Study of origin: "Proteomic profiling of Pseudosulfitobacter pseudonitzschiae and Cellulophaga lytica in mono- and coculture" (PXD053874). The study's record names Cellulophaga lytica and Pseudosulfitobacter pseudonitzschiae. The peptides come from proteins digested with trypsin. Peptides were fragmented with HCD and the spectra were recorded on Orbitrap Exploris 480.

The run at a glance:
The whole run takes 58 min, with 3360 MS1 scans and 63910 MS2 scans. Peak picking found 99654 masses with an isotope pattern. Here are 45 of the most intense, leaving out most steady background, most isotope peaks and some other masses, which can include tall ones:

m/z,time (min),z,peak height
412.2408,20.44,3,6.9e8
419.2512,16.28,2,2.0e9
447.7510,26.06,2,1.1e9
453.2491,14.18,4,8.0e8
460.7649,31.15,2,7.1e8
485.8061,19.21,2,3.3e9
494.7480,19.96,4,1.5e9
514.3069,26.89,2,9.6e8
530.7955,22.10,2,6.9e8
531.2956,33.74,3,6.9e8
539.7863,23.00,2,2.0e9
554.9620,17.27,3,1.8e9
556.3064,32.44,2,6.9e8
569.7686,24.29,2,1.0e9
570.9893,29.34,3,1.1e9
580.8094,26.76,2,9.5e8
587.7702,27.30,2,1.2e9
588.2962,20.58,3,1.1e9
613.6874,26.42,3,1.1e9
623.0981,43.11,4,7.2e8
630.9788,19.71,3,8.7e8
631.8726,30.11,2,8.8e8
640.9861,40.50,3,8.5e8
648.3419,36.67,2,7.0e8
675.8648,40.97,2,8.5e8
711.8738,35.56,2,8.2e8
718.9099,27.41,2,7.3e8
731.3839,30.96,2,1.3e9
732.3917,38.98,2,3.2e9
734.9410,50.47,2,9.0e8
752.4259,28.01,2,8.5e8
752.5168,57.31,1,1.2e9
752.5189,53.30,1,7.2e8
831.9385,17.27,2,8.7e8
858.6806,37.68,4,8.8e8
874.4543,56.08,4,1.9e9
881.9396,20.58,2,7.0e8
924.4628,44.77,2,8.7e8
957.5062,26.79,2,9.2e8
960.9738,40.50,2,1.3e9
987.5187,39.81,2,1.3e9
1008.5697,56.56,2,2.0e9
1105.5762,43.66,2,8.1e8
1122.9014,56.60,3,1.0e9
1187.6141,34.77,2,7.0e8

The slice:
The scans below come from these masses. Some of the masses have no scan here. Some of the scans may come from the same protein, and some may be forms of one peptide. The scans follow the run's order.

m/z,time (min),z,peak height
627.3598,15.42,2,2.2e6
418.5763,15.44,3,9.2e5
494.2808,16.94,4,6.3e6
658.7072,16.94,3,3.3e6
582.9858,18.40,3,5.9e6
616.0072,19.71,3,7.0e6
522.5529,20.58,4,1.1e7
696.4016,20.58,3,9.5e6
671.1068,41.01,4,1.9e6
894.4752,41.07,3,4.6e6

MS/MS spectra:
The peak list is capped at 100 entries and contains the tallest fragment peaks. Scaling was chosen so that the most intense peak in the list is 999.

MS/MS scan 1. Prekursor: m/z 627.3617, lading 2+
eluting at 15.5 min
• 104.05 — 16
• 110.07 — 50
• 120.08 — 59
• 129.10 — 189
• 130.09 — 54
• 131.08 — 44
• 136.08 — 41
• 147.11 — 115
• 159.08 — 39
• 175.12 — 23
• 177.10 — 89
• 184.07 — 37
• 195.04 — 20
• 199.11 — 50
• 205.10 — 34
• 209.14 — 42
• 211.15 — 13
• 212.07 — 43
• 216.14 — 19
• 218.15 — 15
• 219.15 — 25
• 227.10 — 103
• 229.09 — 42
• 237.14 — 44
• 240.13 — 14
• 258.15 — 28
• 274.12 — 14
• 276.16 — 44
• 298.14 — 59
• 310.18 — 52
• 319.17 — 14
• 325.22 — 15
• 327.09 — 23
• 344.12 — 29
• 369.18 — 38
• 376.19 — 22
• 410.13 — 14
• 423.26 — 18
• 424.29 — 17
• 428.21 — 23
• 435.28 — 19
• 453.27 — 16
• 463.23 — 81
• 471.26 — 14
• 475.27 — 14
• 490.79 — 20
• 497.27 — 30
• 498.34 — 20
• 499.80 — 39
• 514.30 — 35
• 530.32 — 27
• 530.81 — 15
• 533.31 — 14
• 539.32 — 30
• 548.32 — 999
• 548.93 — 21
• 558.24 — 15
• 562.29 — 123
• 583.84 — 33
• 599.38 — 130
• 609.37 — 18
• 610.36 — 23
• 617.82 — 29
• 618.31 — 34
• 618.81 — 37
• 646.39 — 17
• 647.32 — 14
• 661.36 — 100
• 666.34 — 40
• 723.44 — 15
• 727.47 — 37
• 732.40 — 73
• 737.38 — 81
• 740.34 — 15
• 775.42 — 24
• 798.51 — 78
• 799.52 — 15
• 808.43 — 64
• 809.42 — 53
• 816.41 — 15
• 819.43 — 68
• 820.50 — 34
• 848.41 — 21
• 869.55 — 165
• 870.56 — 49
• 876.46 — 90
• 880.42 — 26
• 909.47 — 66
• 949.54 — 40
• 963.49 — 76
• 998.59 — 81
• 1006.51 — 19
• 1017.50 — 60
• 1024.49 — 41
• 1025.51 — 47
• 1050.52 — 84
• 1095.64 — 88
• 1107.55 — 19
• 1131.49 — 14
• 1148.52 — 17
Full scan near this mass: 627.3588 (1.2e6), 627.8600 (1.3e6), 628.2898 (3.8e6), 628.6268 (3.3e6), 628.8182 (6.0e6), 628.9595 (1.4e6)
Interpreted peaks: y1+ 147.11, y2+ 276.16, y5+ 599.38, y6+ 727.47, y7+ 798.51, y8+ 869.55, y8++ 435.28, y9+ 998.59, y9++ 499.80, y10+ 1095.64, y10++ 548.32, y11++ 583.84, b2+ 159.08, y1-H2O+ 129.10, y1-NH3+ 130.09, y2-H2O+ 258.15, y9-H2O++ 490.79, y10-H2O++ 539.32, a2+ 131.08, int. APE 298.14, int. APEA 369.18, int. PLLE 453.27, int. PEAAK 497.27
Top candidate: SAPEAAKPLLEK
ID confidence: 0.99

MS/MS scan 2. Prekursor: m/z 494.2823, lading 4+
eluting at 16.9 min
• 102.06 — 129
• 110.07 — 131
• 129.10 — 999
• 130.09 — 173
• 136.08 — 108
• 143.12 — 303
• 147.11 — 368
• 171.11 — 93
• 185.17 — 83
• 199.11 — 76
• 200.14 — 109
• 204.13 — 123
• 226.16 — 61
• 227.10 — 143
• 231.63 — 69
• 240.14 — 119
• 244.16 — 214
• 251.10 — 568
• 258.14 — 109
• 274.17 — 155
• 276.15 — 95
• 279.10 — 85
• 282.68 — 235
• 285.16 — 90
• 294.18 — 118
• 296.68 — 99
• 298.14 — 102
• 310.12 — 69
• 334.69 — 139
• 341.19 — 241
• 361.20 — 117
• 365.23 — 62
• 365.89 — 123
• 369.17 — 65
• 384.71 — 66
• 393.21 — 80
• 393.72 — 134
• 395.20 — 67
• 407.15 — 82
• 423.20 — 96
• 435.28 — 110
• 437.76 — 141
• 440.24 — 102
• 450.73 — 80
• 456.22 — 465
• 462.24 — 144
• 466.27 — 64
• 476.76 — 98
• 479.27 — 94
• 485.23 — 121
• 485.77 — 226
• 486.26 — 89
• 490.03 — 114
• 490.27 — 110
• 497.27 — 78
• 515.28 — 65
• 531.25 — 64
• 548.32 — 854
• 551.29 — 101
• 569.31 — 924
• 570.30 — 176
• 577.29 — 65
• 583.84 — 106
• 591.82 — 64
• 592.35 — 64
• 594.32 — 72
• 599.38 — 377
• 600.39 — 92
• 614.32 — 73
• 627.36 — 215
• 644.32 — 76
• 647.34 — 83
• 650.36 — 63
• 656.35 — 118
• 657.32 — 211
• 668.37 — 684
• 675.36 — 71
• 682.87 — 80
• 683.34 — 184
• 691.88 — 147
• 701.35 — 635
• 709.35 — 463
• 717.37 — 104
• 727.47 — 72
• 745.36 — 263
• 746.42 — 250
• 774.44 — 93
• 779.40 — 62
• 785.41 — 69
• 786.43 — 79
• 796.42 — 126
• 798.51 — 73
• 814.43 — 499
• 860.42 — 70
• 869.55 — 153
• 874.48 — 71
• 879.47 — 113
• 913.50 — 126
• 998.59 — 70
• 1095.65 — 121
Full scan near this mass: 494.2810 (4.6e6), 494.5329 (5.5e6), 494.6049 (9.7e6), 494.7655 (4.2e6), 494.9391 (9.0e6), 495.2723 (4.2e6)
Against scan 1, the neutral mass is about 720.39 Da heavier. Recurring here: scan 1's y6+, y7+, y8+, y8++, y9+, y10+, y10++ and y11++. Shifted by that mass: that scan's b2+ to 879.47 (b8+ here).
Interpreted peaks: y1+ 147.11, y2+ 276.15, y5+ 599.38, y6+ 727.47, y7+ 798.51, y8+ 869.55, y8++ 435.28, y9+ 998.59, y10+ 1095.65, y10++ 548.32, y10+++ 365.89, y11++ 583.84, y12++ 627.36, y13++ 691.88, b3+ 365.23, b4+ 479.27, b4++ 240.14, b5++ 296.68, b6++ 361.20, b8+ 879.47, b8++ 440.24, y1-H2O+ 129.10, y1-NH3+ 130.09, y2-H2O+ 258.14, y13-H2O++ 682.87, b4-NH3+ 462.24, b4-NH3++ 231.63, p-NH3++++ 490.03, int. APE 298.14, int. APEA 369.17, int. PEAAK 497.27, int. PEAAKP 594.32, imm(E) 102.06, imm(H) 110.07, p-NH3++++ iso1 490.27
Top candidate: KVHNIESAPEAAKPLLEK
ID confidence: 0.99

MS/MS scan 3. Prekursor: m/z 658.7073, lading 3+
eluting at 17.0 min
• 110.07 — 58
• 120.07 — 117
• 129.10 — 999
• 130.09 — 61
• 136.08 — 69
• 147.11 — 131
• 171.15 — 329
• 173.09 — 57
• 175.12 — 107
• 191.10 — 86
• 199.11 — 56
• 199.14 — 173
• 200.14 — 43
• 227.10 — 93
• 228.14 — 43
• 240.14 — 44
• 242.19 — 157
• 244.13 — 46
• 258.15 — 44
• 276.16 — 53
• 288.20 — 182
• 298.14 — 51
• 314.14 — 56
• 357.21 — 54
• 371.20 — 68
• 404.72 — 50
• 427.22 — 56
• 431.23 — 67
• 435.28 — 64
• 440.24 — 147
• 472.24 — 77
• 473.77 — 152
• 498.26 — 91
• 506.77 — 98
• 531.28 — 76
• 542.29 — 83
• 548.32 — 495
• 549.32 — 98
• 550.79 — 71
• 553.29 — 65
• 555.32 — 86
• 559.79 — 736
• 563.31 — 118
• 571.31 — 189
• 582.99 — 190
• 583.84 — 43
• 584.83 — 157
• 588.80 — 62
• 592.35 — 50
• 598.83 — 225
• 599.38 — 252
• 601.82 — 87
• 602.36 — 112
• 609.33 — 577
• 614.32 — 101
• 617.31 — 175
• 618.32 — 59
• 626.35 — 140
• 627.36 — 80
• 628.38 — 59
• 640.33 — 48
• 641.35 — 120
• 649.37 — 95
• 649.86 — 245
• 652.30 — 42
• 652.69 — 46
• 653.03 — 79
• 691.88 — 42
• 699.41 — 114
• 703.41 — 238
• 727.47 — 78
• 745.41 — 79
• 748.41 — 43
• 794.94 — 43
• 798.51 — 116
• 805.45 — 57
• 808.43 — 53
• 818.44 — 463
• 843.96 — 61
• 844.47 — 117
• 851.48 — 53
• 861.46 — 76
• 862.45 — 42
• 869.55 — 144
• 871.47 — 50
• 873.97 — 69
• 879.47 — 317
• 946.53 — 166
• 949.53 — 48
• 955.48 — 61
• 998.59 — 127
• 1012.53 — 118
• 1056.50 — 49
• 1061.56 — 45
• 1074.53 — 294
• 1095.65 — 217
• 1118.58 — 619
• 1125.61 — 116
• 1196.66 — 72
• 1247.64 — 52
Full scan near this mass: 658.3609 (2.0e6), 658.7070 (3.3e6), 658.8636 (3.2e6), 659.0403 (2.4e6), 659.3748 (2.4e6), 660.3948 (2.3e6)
Same neutral mass as scan 2, in a different charge state and at about the same time. Recurring here: scan 2's y8+, y8++, y9+, y10+, y10++, y11++, y12++ and y13++.
Interpreted peaks: y1+ 147.11, y2+ 276.16, y5+ 599.38, y6+ 727.47, y7+ 798.51, y8+ 869.55, y8++ 435.28, y9+ 998.59, y10+ 1095.65, y10++ 548.32, y11++ 583.84, y12++ 627.36, y13++ 691.88, y14++ 748.41, y15++ 805.45, y16++ 873.97, y16+++ 582.99, b4++ 240.14, b5+ 592.35, b7+ 808.43, b7++ 404.72, b8+ 879.47, b8++ 440.24, b10++ 553.29, b11++ 588.80, b12+ 1247.64, y1-H2O+ 129.10, y1-NH3+ 130.09, y2-H2O+ 258.15, b8-H2O+ 861.46, b8-NH3+ 862.45, b8-H2O++ 431.23, p-H2O+++ 652.69, p-NH3+++ 653.03, int. APE 298.14, imm(H) 110.07
Top candidate: KVHNIESAPEAAKPLLEK
ID confidence: 0.99

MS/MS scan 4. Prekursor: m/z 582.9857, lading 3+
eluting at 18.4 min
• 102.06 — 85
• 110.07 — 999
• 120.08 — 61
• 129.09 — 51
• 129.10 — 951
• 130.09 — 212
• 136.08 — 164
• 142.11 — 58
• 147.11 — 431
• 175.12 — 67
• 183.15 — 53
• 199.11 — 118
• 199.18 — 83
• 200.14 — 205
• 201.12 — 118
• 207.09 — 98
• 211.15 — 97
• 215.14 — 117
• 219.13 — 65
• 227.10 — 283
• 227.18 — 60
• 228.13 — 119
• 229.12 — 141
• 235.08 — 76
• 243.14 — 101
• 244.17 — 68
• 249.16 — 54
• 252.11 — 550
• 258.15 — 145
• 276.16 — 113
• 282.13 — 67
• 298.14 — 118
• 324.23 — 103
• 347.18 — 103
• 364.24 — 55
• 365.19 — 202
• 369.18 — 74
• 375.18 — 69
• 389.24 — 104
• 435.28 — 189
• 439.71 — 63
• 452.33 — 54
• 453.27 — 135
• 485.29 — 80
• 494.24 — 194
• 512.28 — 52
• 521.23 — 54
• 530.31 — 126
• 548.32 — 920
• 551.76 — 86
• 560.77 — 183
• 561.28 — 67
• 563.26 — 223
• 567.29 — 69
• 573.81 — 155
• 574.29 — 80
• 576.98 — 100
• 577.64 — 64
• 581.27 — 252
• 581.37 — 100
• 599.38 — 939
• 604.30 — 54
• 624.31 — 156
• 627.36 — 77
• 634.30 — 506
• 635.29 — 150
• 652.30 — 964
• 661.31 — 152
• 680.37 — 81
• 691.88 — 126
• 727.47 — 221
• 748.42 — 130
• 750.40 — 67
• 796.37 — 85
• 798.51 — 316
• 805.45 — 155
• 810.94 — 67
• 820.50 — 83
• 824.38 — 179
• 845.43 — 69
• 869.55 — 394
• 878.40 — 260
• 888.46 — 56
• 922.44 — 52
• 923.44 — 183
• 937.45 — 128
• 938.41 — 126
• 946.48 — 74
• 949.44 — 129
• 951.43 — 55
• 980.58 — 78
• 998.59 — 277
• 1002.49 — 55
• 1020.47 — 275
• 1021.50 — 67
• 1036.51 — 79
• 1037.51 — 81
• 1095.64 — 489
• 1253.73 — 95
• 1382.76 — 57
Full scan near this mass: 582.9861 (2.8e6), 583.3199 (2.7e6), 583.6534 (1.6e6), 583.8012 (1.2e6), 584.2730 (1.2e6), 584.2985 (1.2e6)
Against scan 3, the neutral mass is about 227.16 Da lighter. The peaks in common include that scan's y8++, y9+, y10+, y10++, y12++, y13++, y14++ and y15++. Moved by the same mass, divided by the ion's charge: scan 3's b5+ to 365.19 (b3+ here), b7+ to 581.27 (b5+ here), b8+ to 652.30 (b6+ here), b10++ to 439.71 (b8++ here), b12+ to 1020.47 (b10+ here).
Interpreted peaks: y1+ 147.11, y2+ 276.16, y3+ 389.24, y5+ 599.38, y6+ 727.47, y6++ 364.24, y7+ 798.51, y8+ 869.55, y8++ 435.28, y9+ 998.59, y10+ 1095.64, y10++ 548.32, y12+ 1253.73, y12++ 627.36, y13+ 1382.76, y13++ 691.88, y14++ 748.42, y15++ 805.45, b2+ 252.11, b3+ 365.19, b4+ 494.24, b5+ 581.27, b6+ 652.30, b7++ 375.18, b8+ 878.40, b8++ 439.71, b9+ 949.44, b10+ 1020.47, y1-H2O+ 129.10, y1-NH3+ 130.09, y2-H2O+ 258.15, y5-H2O+ 581.37, y9-H2O+ 980.58, b2-NH3+ 235.08, b3-H2O+ 347.18, b5-H2O+ 563.26, b5-H2O++ 282.13, b6-H2O+ 634.30, b6-NH3+ 635.29, a6+ 624.31, p-H2O+++ 576.98, int. PL-CO 183.15, int. PE-CO 199.11, int. LL-CO 199.18, int. AK 200.14, int. PL 211.15, int. IE-CO 215.14, int. PE 227.10, int. LL 227.18, int. NI 228.13, int. IE 243.14, int. APE 298.14, int. PLL 324.23, int. APEA 369.18, imm(E) 102.06, imm(H) 110.07
Top candidate: HNIESAPEAAKPLLEK
ID confidence: 0.99

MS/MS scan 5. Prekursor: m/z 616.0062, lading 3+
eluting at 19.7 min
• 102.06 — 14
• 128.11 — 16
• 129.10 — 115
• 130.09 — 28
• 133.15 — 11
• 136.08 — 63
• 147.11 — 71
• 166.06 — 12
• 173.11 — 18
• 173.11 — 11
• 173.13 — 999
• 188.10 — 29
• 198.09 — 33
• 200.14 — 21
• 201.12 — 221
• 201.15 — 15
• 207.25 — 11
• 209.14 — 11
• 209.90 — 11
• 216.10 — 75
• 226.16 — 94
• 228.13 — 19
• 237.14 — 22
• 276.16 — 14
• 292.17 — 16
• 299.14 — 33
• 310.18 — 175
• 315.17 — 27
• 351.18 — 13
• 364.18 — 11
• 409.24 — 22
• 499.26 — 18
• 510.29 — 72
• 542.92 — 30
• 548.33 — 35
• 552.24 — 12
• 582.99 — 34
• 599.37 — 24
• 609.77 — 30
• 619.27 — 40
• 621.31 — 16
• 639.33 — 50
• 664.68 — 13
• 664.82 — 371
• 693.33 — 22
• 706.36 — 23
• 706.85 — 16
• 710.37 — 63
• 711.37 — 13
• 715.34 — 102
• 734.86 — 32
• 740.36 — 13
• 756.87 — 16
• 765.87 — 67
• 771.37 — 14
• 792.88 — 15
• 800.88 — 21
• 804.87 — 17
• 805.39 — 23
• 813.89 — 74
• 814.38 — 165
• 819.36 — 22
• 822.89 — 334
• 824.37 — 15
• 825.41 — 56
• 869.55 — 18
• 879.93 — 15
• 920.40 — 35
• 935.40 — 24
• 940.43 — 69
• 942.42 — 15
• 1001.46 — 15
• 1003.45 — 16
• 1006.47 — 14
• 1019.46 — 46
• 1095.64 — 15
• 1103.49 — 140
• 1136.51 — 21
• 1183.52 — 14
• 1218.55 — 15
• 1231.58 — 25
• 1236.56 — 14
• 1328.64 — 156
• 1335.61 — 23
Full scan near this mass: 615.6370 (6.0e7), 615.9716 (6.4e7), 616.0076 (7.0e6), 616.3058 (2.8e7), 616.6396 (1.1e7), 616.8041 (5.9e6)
Relative to scan 4, the neutral mass is about 99.06 Da heavier. Recurring here: that scan's y1+, y2+, y5+, y8+, y10+ and y10++. Moved by the same mass: that scan's b2+ to 351.18 (b3+ here).
Interpreted peaks: y1+ 147.11, y2+ 276.16, y5+ 599.37, y8+ 869.55, y10+ 1095.64, y10++ 548.33, y16+++ 582.99, b2+ 237.14, b3+ 351.18, y1-H2O+ 129.10, y1-NH3+ 130.09, a2+ 209.14, imm(E) 102.06
Top candidate: VHNIESAPEAAKPLLEK
ID confidence: 0.60

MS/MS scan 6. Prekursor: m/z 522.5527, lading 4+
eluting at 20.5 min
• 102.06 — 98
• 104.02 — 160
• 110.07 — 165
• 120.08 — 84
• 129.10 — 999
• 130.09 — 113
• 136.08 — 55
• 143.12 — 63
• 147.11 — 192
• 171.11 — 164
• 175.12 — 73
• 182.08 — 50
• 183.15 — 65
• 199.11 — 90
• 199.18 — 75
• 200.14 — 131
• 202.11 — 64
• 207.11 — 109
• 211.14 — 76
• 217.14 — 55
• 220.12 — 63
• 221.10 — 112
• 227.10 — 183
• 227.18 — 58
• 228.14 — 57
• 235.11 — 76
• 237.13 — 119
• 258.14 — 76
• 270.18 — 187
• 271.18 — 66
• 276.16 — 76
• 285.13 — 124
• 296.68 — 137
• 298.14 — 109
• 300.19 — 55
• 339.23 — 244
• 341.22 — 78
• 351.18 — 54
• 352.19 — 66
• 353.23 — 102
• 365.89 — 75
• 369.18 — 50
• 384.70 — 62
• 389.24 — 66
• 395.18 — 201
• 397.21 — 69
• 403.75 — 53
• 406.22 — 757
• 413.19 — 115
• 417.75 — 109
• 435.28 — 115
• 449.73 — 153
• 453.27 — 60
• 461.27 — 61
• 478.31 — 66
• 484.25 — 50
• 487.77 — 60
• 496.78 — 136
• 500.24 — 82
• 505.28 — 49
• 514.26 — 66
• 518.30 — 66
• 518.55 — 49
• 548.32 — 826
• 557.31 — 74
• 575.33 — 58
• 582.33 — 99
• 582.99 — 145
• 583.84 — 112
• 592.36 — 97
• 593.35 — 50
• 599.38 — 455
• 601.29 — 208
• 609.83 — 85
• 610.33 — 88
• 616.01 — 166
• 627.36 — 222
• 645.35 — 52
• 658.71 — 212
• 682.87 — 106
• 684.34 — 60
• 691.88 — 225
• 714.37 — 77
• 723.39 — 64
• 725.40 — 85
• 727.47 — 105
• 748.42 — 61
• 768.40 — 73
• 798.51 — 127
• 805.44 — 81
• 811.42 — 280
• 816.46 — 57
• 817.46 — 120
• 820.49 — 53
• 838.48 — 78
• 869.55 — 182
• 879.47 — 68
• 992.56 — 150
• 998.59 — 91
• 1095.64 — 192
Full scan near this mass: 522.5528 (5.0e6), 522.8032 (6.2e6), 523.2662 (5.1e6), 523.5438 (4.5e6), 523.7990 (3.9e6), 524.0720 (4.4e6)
Compared with scan 2, the neutral mass is about 113.08 Da heavier. Shared peaks include scan 2's y8++, y9+, y10+, y10++, y10+++, y11++, y12++ and y13++. Shifted by that mass, divided by the ion's charge: scan 2's b3+ to 478.31 (b4+ here), b4+ to 592.36 (b5+ here), b4++ to 296.68 (b5++ here), b5++ to 353.23 (b6++ here), b6++ to 417.75 (b7++ here).
Interpreted peaks: y1+ 147.11, y2+ 276.16, y3+ 389.24, y5+ 599.38, y5++ 300.19, y6+ 727.47, y7+ 798.51, y8+ 869.55, y8++ 435.28, y9+ 998.59, y10+ 1095.64, y10++ 548.32, y10+++ 365.89, y11++ 583.84, y12++ 627.36, y13++ 691.88, y14++ 748.42, y15++ 805.44, y16+++ 582.99, y17+++ 616.01, y18+++ 658.71, b4+ 478.31, b5+ 592.36, b5++ 296.68, b6++ 353.23, b7++ 417.75, b8++ 461.27, b9+ 992.56, b9++ 496.78, b11++ 609.83, b12++ 645.35, y1-H2O+ 129.10, y1-NH3+ 130.09, y2-H2O+ 258.14, y13-H2O++ 682.87, b5-NH3+ 575.33, b7-NH3+ 817.46, b9-H2O++ 487.77, int. PL-CO 183.15, int. PE-CO 199.11, int. LL-CO 199.18, int. AK 200.14, int. PL 211.14, int. PE 227.10, int. LL 227.18, int. NI 228.14, int. VH 237.13, int. AAK 271.18, int. APE 298.14, int. VHN 351.18, int. APEA 369.18, int. PLLE 453.27, imm(E) 102.06, imm(H) 110.07, b11++ iso1 610.33
Top candidate: LKVHNIESAPEAAKPLLEK
ID confidence: 0.99

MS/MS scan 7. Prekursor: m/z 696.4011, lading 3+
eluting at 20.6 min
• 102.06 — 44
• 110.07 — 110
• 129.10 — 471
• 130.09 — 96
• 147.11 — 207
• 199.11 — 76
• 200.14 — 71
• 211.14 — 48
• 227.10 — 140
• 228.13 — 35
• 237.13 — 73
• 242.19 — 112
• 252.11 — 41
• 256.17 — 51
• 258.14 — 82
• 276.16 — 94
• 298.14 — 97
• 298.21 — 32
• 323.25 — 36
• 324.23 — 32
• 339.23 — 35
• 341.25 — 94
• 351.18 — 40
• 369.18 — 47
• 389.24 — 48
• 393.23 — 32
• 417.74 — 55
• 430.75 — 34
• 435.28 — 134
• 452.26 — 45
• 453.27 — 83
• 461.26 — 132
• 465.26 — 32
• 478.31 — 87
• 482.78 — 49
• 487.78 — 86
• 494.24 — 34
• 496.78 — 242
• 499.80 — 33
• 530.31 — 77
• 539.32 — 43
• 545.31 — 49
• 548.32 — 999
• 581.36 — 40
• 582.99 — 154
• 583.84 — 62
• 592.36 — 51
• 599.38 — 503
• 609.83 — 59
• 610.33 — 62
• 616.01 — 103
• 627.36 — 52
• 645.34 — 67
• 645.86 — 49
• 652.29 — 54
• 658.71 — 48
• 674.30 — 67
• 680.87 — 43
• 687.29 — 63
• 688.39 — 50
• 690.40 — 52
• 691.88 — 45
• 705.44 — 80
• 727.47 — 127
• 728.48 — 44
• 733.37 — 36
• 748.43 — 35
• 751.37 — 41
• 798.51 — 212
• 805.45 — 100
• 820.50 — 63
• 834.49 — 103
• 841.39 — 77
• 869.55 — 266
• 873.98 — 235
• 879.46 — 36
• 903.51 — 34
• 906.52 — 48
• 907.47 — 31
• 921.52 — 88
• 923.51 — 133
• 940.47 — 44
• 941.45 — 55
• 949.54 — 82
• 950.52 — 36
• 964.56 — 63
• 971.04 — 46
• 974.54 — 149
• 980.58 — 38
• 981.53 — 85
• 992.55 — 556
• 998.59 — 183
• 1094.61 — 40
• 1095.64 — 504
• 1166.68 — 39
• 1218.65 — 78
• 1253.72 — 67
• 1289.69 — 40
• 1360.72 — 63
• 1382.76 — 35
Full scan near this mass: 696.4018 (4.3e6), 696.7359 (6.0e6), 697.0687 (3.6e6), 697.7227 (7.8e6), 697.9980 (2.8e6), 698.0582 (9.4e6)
The same neutral mass as scan 6, in a different charge state and at about the same time. Recurring here: scan 6's y11++, y12++, y13++, y14++, y15++, y16+++, y17+++ and y18+++.
Interpreted peaks: y1+ 147.11, y2+ 276.16, y3+ 389.24, y5+ 599.38, y6+ 727.47, y7+ 798.51, y8+ 869.55, y8++ 435.28, y9+ 998.59, y9++ 499.80, y10+ 1095.64, y10++ 548.32, y11+ 1166.68, y11++ 583.84, y12+ 1253.72, y12++ 627.36, y13+ 1382.76, y13++ 691.88, y14++ 748.43, y15++ 805.45, y16++ 873.98, y16+++ 582.99, y17++ 923.51, y17+++ 616.01, y18+++ 658.71, b2+ 242.19, b3+ 341.25, b4+ 478.31, b5+ 592.36, b6+ 705.44, b7+ 834.49, b7++ 417.74, b8+ 921.52, b8++ 461.26, b9+ 992.55, b9++ 496.78, b10++ 545.31, b11+ 1218.65, b11++ 609.83, b12+ 1289.69, b12++ 645.34, b13+ 1360.72, b13++ 680.87, b17++ 906.52, b18++ 971.04, y1-H2O+ 129.10, y1-NH3+ 130.09, y2-H2O+ 258.14, y5-H2O+ 581.36, y9-H2O+ 980.58, y10-H2O++ 539.32, b3-H2O+ 323.25, b3-NH3+ 324.23, b8-H2O+ 903.51, b8-H2O++ 452.26, b9-H2O+ 974.54, b9-H2O++ 487.78, a9+ 964.56, p-H2O+++ 690.40, int. PE-CO 199.11, int. AK 200.14, int. PL 211.14, int. PE 227.10, int. NI 228.13, int. VH 237.13, int. HN 252.11, int. APE 298.14, int. VHN 351.18, int. APEA 369.18, int. PLLE 453.27, int. HNIE 494.24, imm(E) 102.06, imm(H) 110.07, b11++ iso1 610.33
Top candidate: LKVHNIESAPEAAKPLLEK
ID confidence: 0.99

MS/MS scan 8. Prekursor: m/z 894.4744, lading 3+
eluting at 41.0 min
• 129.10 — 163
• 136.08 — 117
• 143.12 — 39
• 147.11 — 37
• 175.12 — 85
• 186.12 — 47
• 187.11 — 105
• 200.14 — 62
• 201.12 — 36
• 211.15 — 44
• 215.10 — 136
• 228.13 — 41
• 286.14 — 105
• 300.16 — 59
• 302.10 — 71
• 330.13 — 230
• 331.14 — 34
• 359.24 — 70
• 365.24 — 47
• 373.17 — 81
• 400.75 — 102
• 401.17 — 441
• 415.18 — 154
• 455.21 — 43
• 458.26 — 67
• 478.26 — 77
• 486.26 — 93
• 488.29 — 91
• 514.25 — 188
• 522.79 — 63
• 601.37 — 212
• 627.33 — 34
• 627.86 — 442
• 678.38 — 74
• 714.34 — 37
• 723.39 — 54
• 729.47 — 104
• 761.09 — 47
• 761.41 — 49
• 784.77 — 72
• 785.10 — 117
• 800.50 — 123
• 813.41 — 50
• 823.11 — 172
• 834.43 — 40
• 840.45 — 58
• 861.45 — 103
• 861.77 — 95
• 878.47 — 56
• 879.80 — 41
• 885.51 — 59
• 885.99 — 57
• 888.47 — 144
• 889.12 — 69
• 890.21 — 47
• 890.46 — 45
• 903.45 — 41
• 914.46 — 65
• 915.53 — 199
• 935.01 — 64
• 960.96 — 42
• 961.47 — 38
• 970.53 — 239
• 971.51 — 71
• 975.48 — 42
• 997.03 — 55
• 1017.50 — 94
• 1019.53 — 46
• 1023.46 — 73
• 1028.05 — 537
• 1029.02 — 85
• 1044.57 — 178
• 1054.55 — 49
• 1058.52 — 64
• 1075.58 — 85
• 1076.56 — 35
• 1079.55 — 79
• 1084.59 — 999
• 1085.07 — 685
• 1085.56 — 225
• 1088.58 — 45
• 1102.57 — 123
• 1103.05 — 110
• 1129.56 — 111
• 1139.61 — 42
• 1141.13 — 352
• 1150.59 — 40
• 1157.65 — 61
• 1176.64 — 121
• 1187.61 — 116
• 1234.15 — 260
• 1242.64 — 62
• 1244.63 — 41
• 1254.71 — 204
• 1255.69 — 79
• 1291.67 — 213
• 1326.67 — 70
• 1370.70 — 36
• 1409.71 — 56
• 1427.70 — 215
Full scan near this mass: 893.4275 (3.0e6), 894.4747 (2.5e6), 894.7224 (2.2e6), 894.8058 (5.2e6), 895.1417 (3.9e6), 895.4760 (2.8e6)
Interpreted peaks: y1+ 175.12, y3+ 359.24, y4+ 488.29, y5+ 601.37, y6+ 729.47, y6++ 365.24, y7+ 800.50, y7++ 400.75, y8+ 915.53, y8++ 458.26, y9+ 1044.57, y9++ 522.79, y10+ 1157.65, y11+ 1254.71, y11++ 627.86, y12++ 678.38, y15++ 878.47, y16++ 935.01, y17++ 970.53, y18++ 1028.05, y19++ 1084.59, y20++ 1141.13, y21++ 1176.64, y21+++ 784.77, y22++ 1234.15, y22+++ 823.11, y23++ 1291.67, y23+++ 861.45, b2+ 215.10, b3+ 330.13, b4+ 401.17, b5+ 514.25, b6+ 627.33, b8+ 813.41, b12+ 1326.67, b13+ 1427.70, y18-NH3++ 1019.53, y19-H2O++ 1075.58, b13-H2O+ 1409.71, b20-H2O++ 1088.58, a2+ 187.11, a4+ 373.17, a5+ 486.26, p-H2O+++ 888.47, int. AK 200.14, int. PL 211.15, int. DAI 300.16, int. DDA 302.10, int. DDAI 415.18, int. PLED 455.21, y21+++ iso1 785.10
Top candidate: VDDAIIDALRDETPLEDAKLEALR
ID confidence: 0.99

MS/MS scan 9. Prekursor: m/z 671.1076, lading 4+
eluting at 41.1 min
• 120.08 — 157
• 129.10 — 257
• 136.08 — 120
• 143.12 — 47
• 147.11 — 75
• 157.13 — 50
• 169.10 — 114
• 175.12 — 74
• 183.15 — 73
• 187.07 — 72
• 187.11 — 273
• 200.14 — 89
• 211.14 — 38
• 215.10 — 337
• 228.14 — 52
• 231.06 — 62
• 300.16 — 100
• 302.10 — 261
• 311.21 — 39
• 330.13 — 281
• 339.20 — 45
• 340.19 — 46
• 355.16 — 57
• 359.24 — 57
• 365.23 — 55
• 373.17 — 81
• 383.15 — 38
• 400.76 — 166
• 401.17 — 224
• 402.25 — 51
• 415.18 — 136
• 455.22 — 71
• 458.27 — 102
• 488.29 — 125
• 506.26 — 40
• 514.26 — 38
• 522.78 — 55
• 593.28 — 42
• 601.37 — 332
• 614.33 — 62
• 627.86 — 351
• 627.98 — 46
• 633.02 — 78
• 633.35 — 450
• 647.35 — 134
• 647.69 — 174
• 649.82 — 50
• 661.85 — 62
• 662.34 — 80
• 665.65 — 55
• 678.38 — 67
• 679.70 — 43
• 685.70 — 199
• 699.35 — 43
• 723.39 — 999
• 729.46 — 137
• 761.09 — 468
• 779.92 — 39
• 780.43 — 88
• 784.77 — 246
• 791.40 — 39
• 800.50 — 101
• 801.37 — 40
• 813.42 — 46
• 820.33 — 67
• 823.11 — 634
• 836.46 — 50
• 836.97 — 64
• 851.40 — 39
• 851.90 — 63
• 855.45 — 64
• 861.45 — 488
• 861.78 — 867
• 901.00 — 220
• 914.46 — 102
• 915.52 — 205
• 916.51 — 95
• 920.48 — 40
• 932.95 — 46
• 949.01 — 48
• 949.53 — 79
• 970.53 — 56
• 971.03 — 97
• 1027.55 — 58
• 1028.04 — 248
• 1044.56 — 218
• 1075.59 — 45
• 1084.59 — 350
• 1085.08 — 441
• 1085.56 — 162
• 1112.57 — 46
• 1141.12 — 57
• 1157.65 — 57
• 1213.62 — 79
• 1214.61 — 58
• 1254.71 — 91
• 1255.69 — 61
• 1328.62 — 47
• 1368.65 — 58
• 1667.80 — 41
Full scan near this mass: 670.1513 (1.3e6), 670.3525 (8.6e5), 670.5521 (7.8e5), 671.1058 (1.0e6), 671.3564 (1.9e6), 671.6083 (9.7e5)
The same neutral mass as scan 8, in a different charge state and at about the same time. Recurring here: scan 8's y12++, y17++, y18++, y19++, y20++, y21+++, y22+++ and y23+++.
Interpreted peaks: y1+ 175.12, y3+ 359.24, y4+ 488.29, y5+ 601.37, y6+ 729.46, y6++ 365.23, y7+ 800.50, y7++ 400.76, y8+ 915.52, y8++ 458.27, y9+ 1044.56, y9++ 522.78, y10+ 1157.65, y11+ 1254.71, y11++ 627.86, y12++ 678.38, y17++ 970.53, y17+++ 647.35, y18++ 1028.04, y18+++ 685.70, y19++ 1084.59, y19+++ 723.39, y20++ 1141.12, y20+++ 761.09, y21+++ 784.77, y22+++ 823.11, y23+++ 861.45, b2+ 215.10, b3+ 330.13, b4+ 401.17, b5+ 514.26, y9-NH3+ 1027.55, y14-H2O++ 791.40, y19-H2O++ 1075.59, b4-H2O+ 383.15, b17-NH3++ 932.95, a2+ 187.11, a4+ 373.17, int. PL-CO 183.15, int. DA 187.07, int. AK 200.14, int. PL 211.14, int. DD 231.06, int. DAI 300.16, int. DDA 302.10, int. DDAI 415.18, int. PLED 455.22, y17+++ iso1 647.69, y23+++ iso1 861.78, y17++ iso1 971.03
Top candidate: VDDAIIDALRDETPLEDAKLEALR
ID confidence: 0.99

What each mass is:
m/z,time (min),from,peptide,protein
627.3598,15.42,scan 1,SAPEAAKPLLEK,Carboxymuconolactone decarboxylase (F0RI82)
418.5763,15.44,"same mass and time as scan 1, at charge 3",SAPEAAKPLLEK,Carboxymuconolactone decarboxylase (F0RI82)
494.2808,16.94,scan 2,KVHNIESAPEAAKPLLEK,Carboxymuconolactone decarboxylase (F0RI82)
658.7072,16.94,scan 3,KVHNIESAPEAAKPLLEK,Carboxymuconolactone decarboxylase (F0RI82)
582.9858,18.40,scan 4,HNIESAPEAAKPLLEK,Carboxymuconolactone decarboxylase (F0RI82)
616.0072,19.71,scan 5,VHNIESAPEAAKPLLEK (uncertain),"Carboxymuconolactone decarboxylase (F0RI82), if the peptide is right"
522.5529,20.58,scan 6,LKVHNIESAPEAAKPLLEK,Carboxymuconolactone decarboxylase (F0RI82)
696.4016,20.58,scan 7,LKVHNIESAPEAAKPLLEK,Carboxymuconolactone decarboxylase (F0RI82)
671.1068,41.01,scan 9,VDDAIIDALRDETPLEDAKLEALR,Carboxymuconolactone decarboxylase (F0RI82)
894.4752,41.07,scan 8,VDDAIIDALRDETPLEDAKLEALR,Carboxymuconolactone decarboxylase (F0RI82)

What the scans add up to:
- Scans 1, 2, 3, 4, 6, 7, 8 and 9: 5 peptides of Carboxymuconolactone decarboxylase (Celly_0373, F0RI82). These scans cover residues 4-22 and 93-116 of its 183 residues. Scan 5 may belong here too.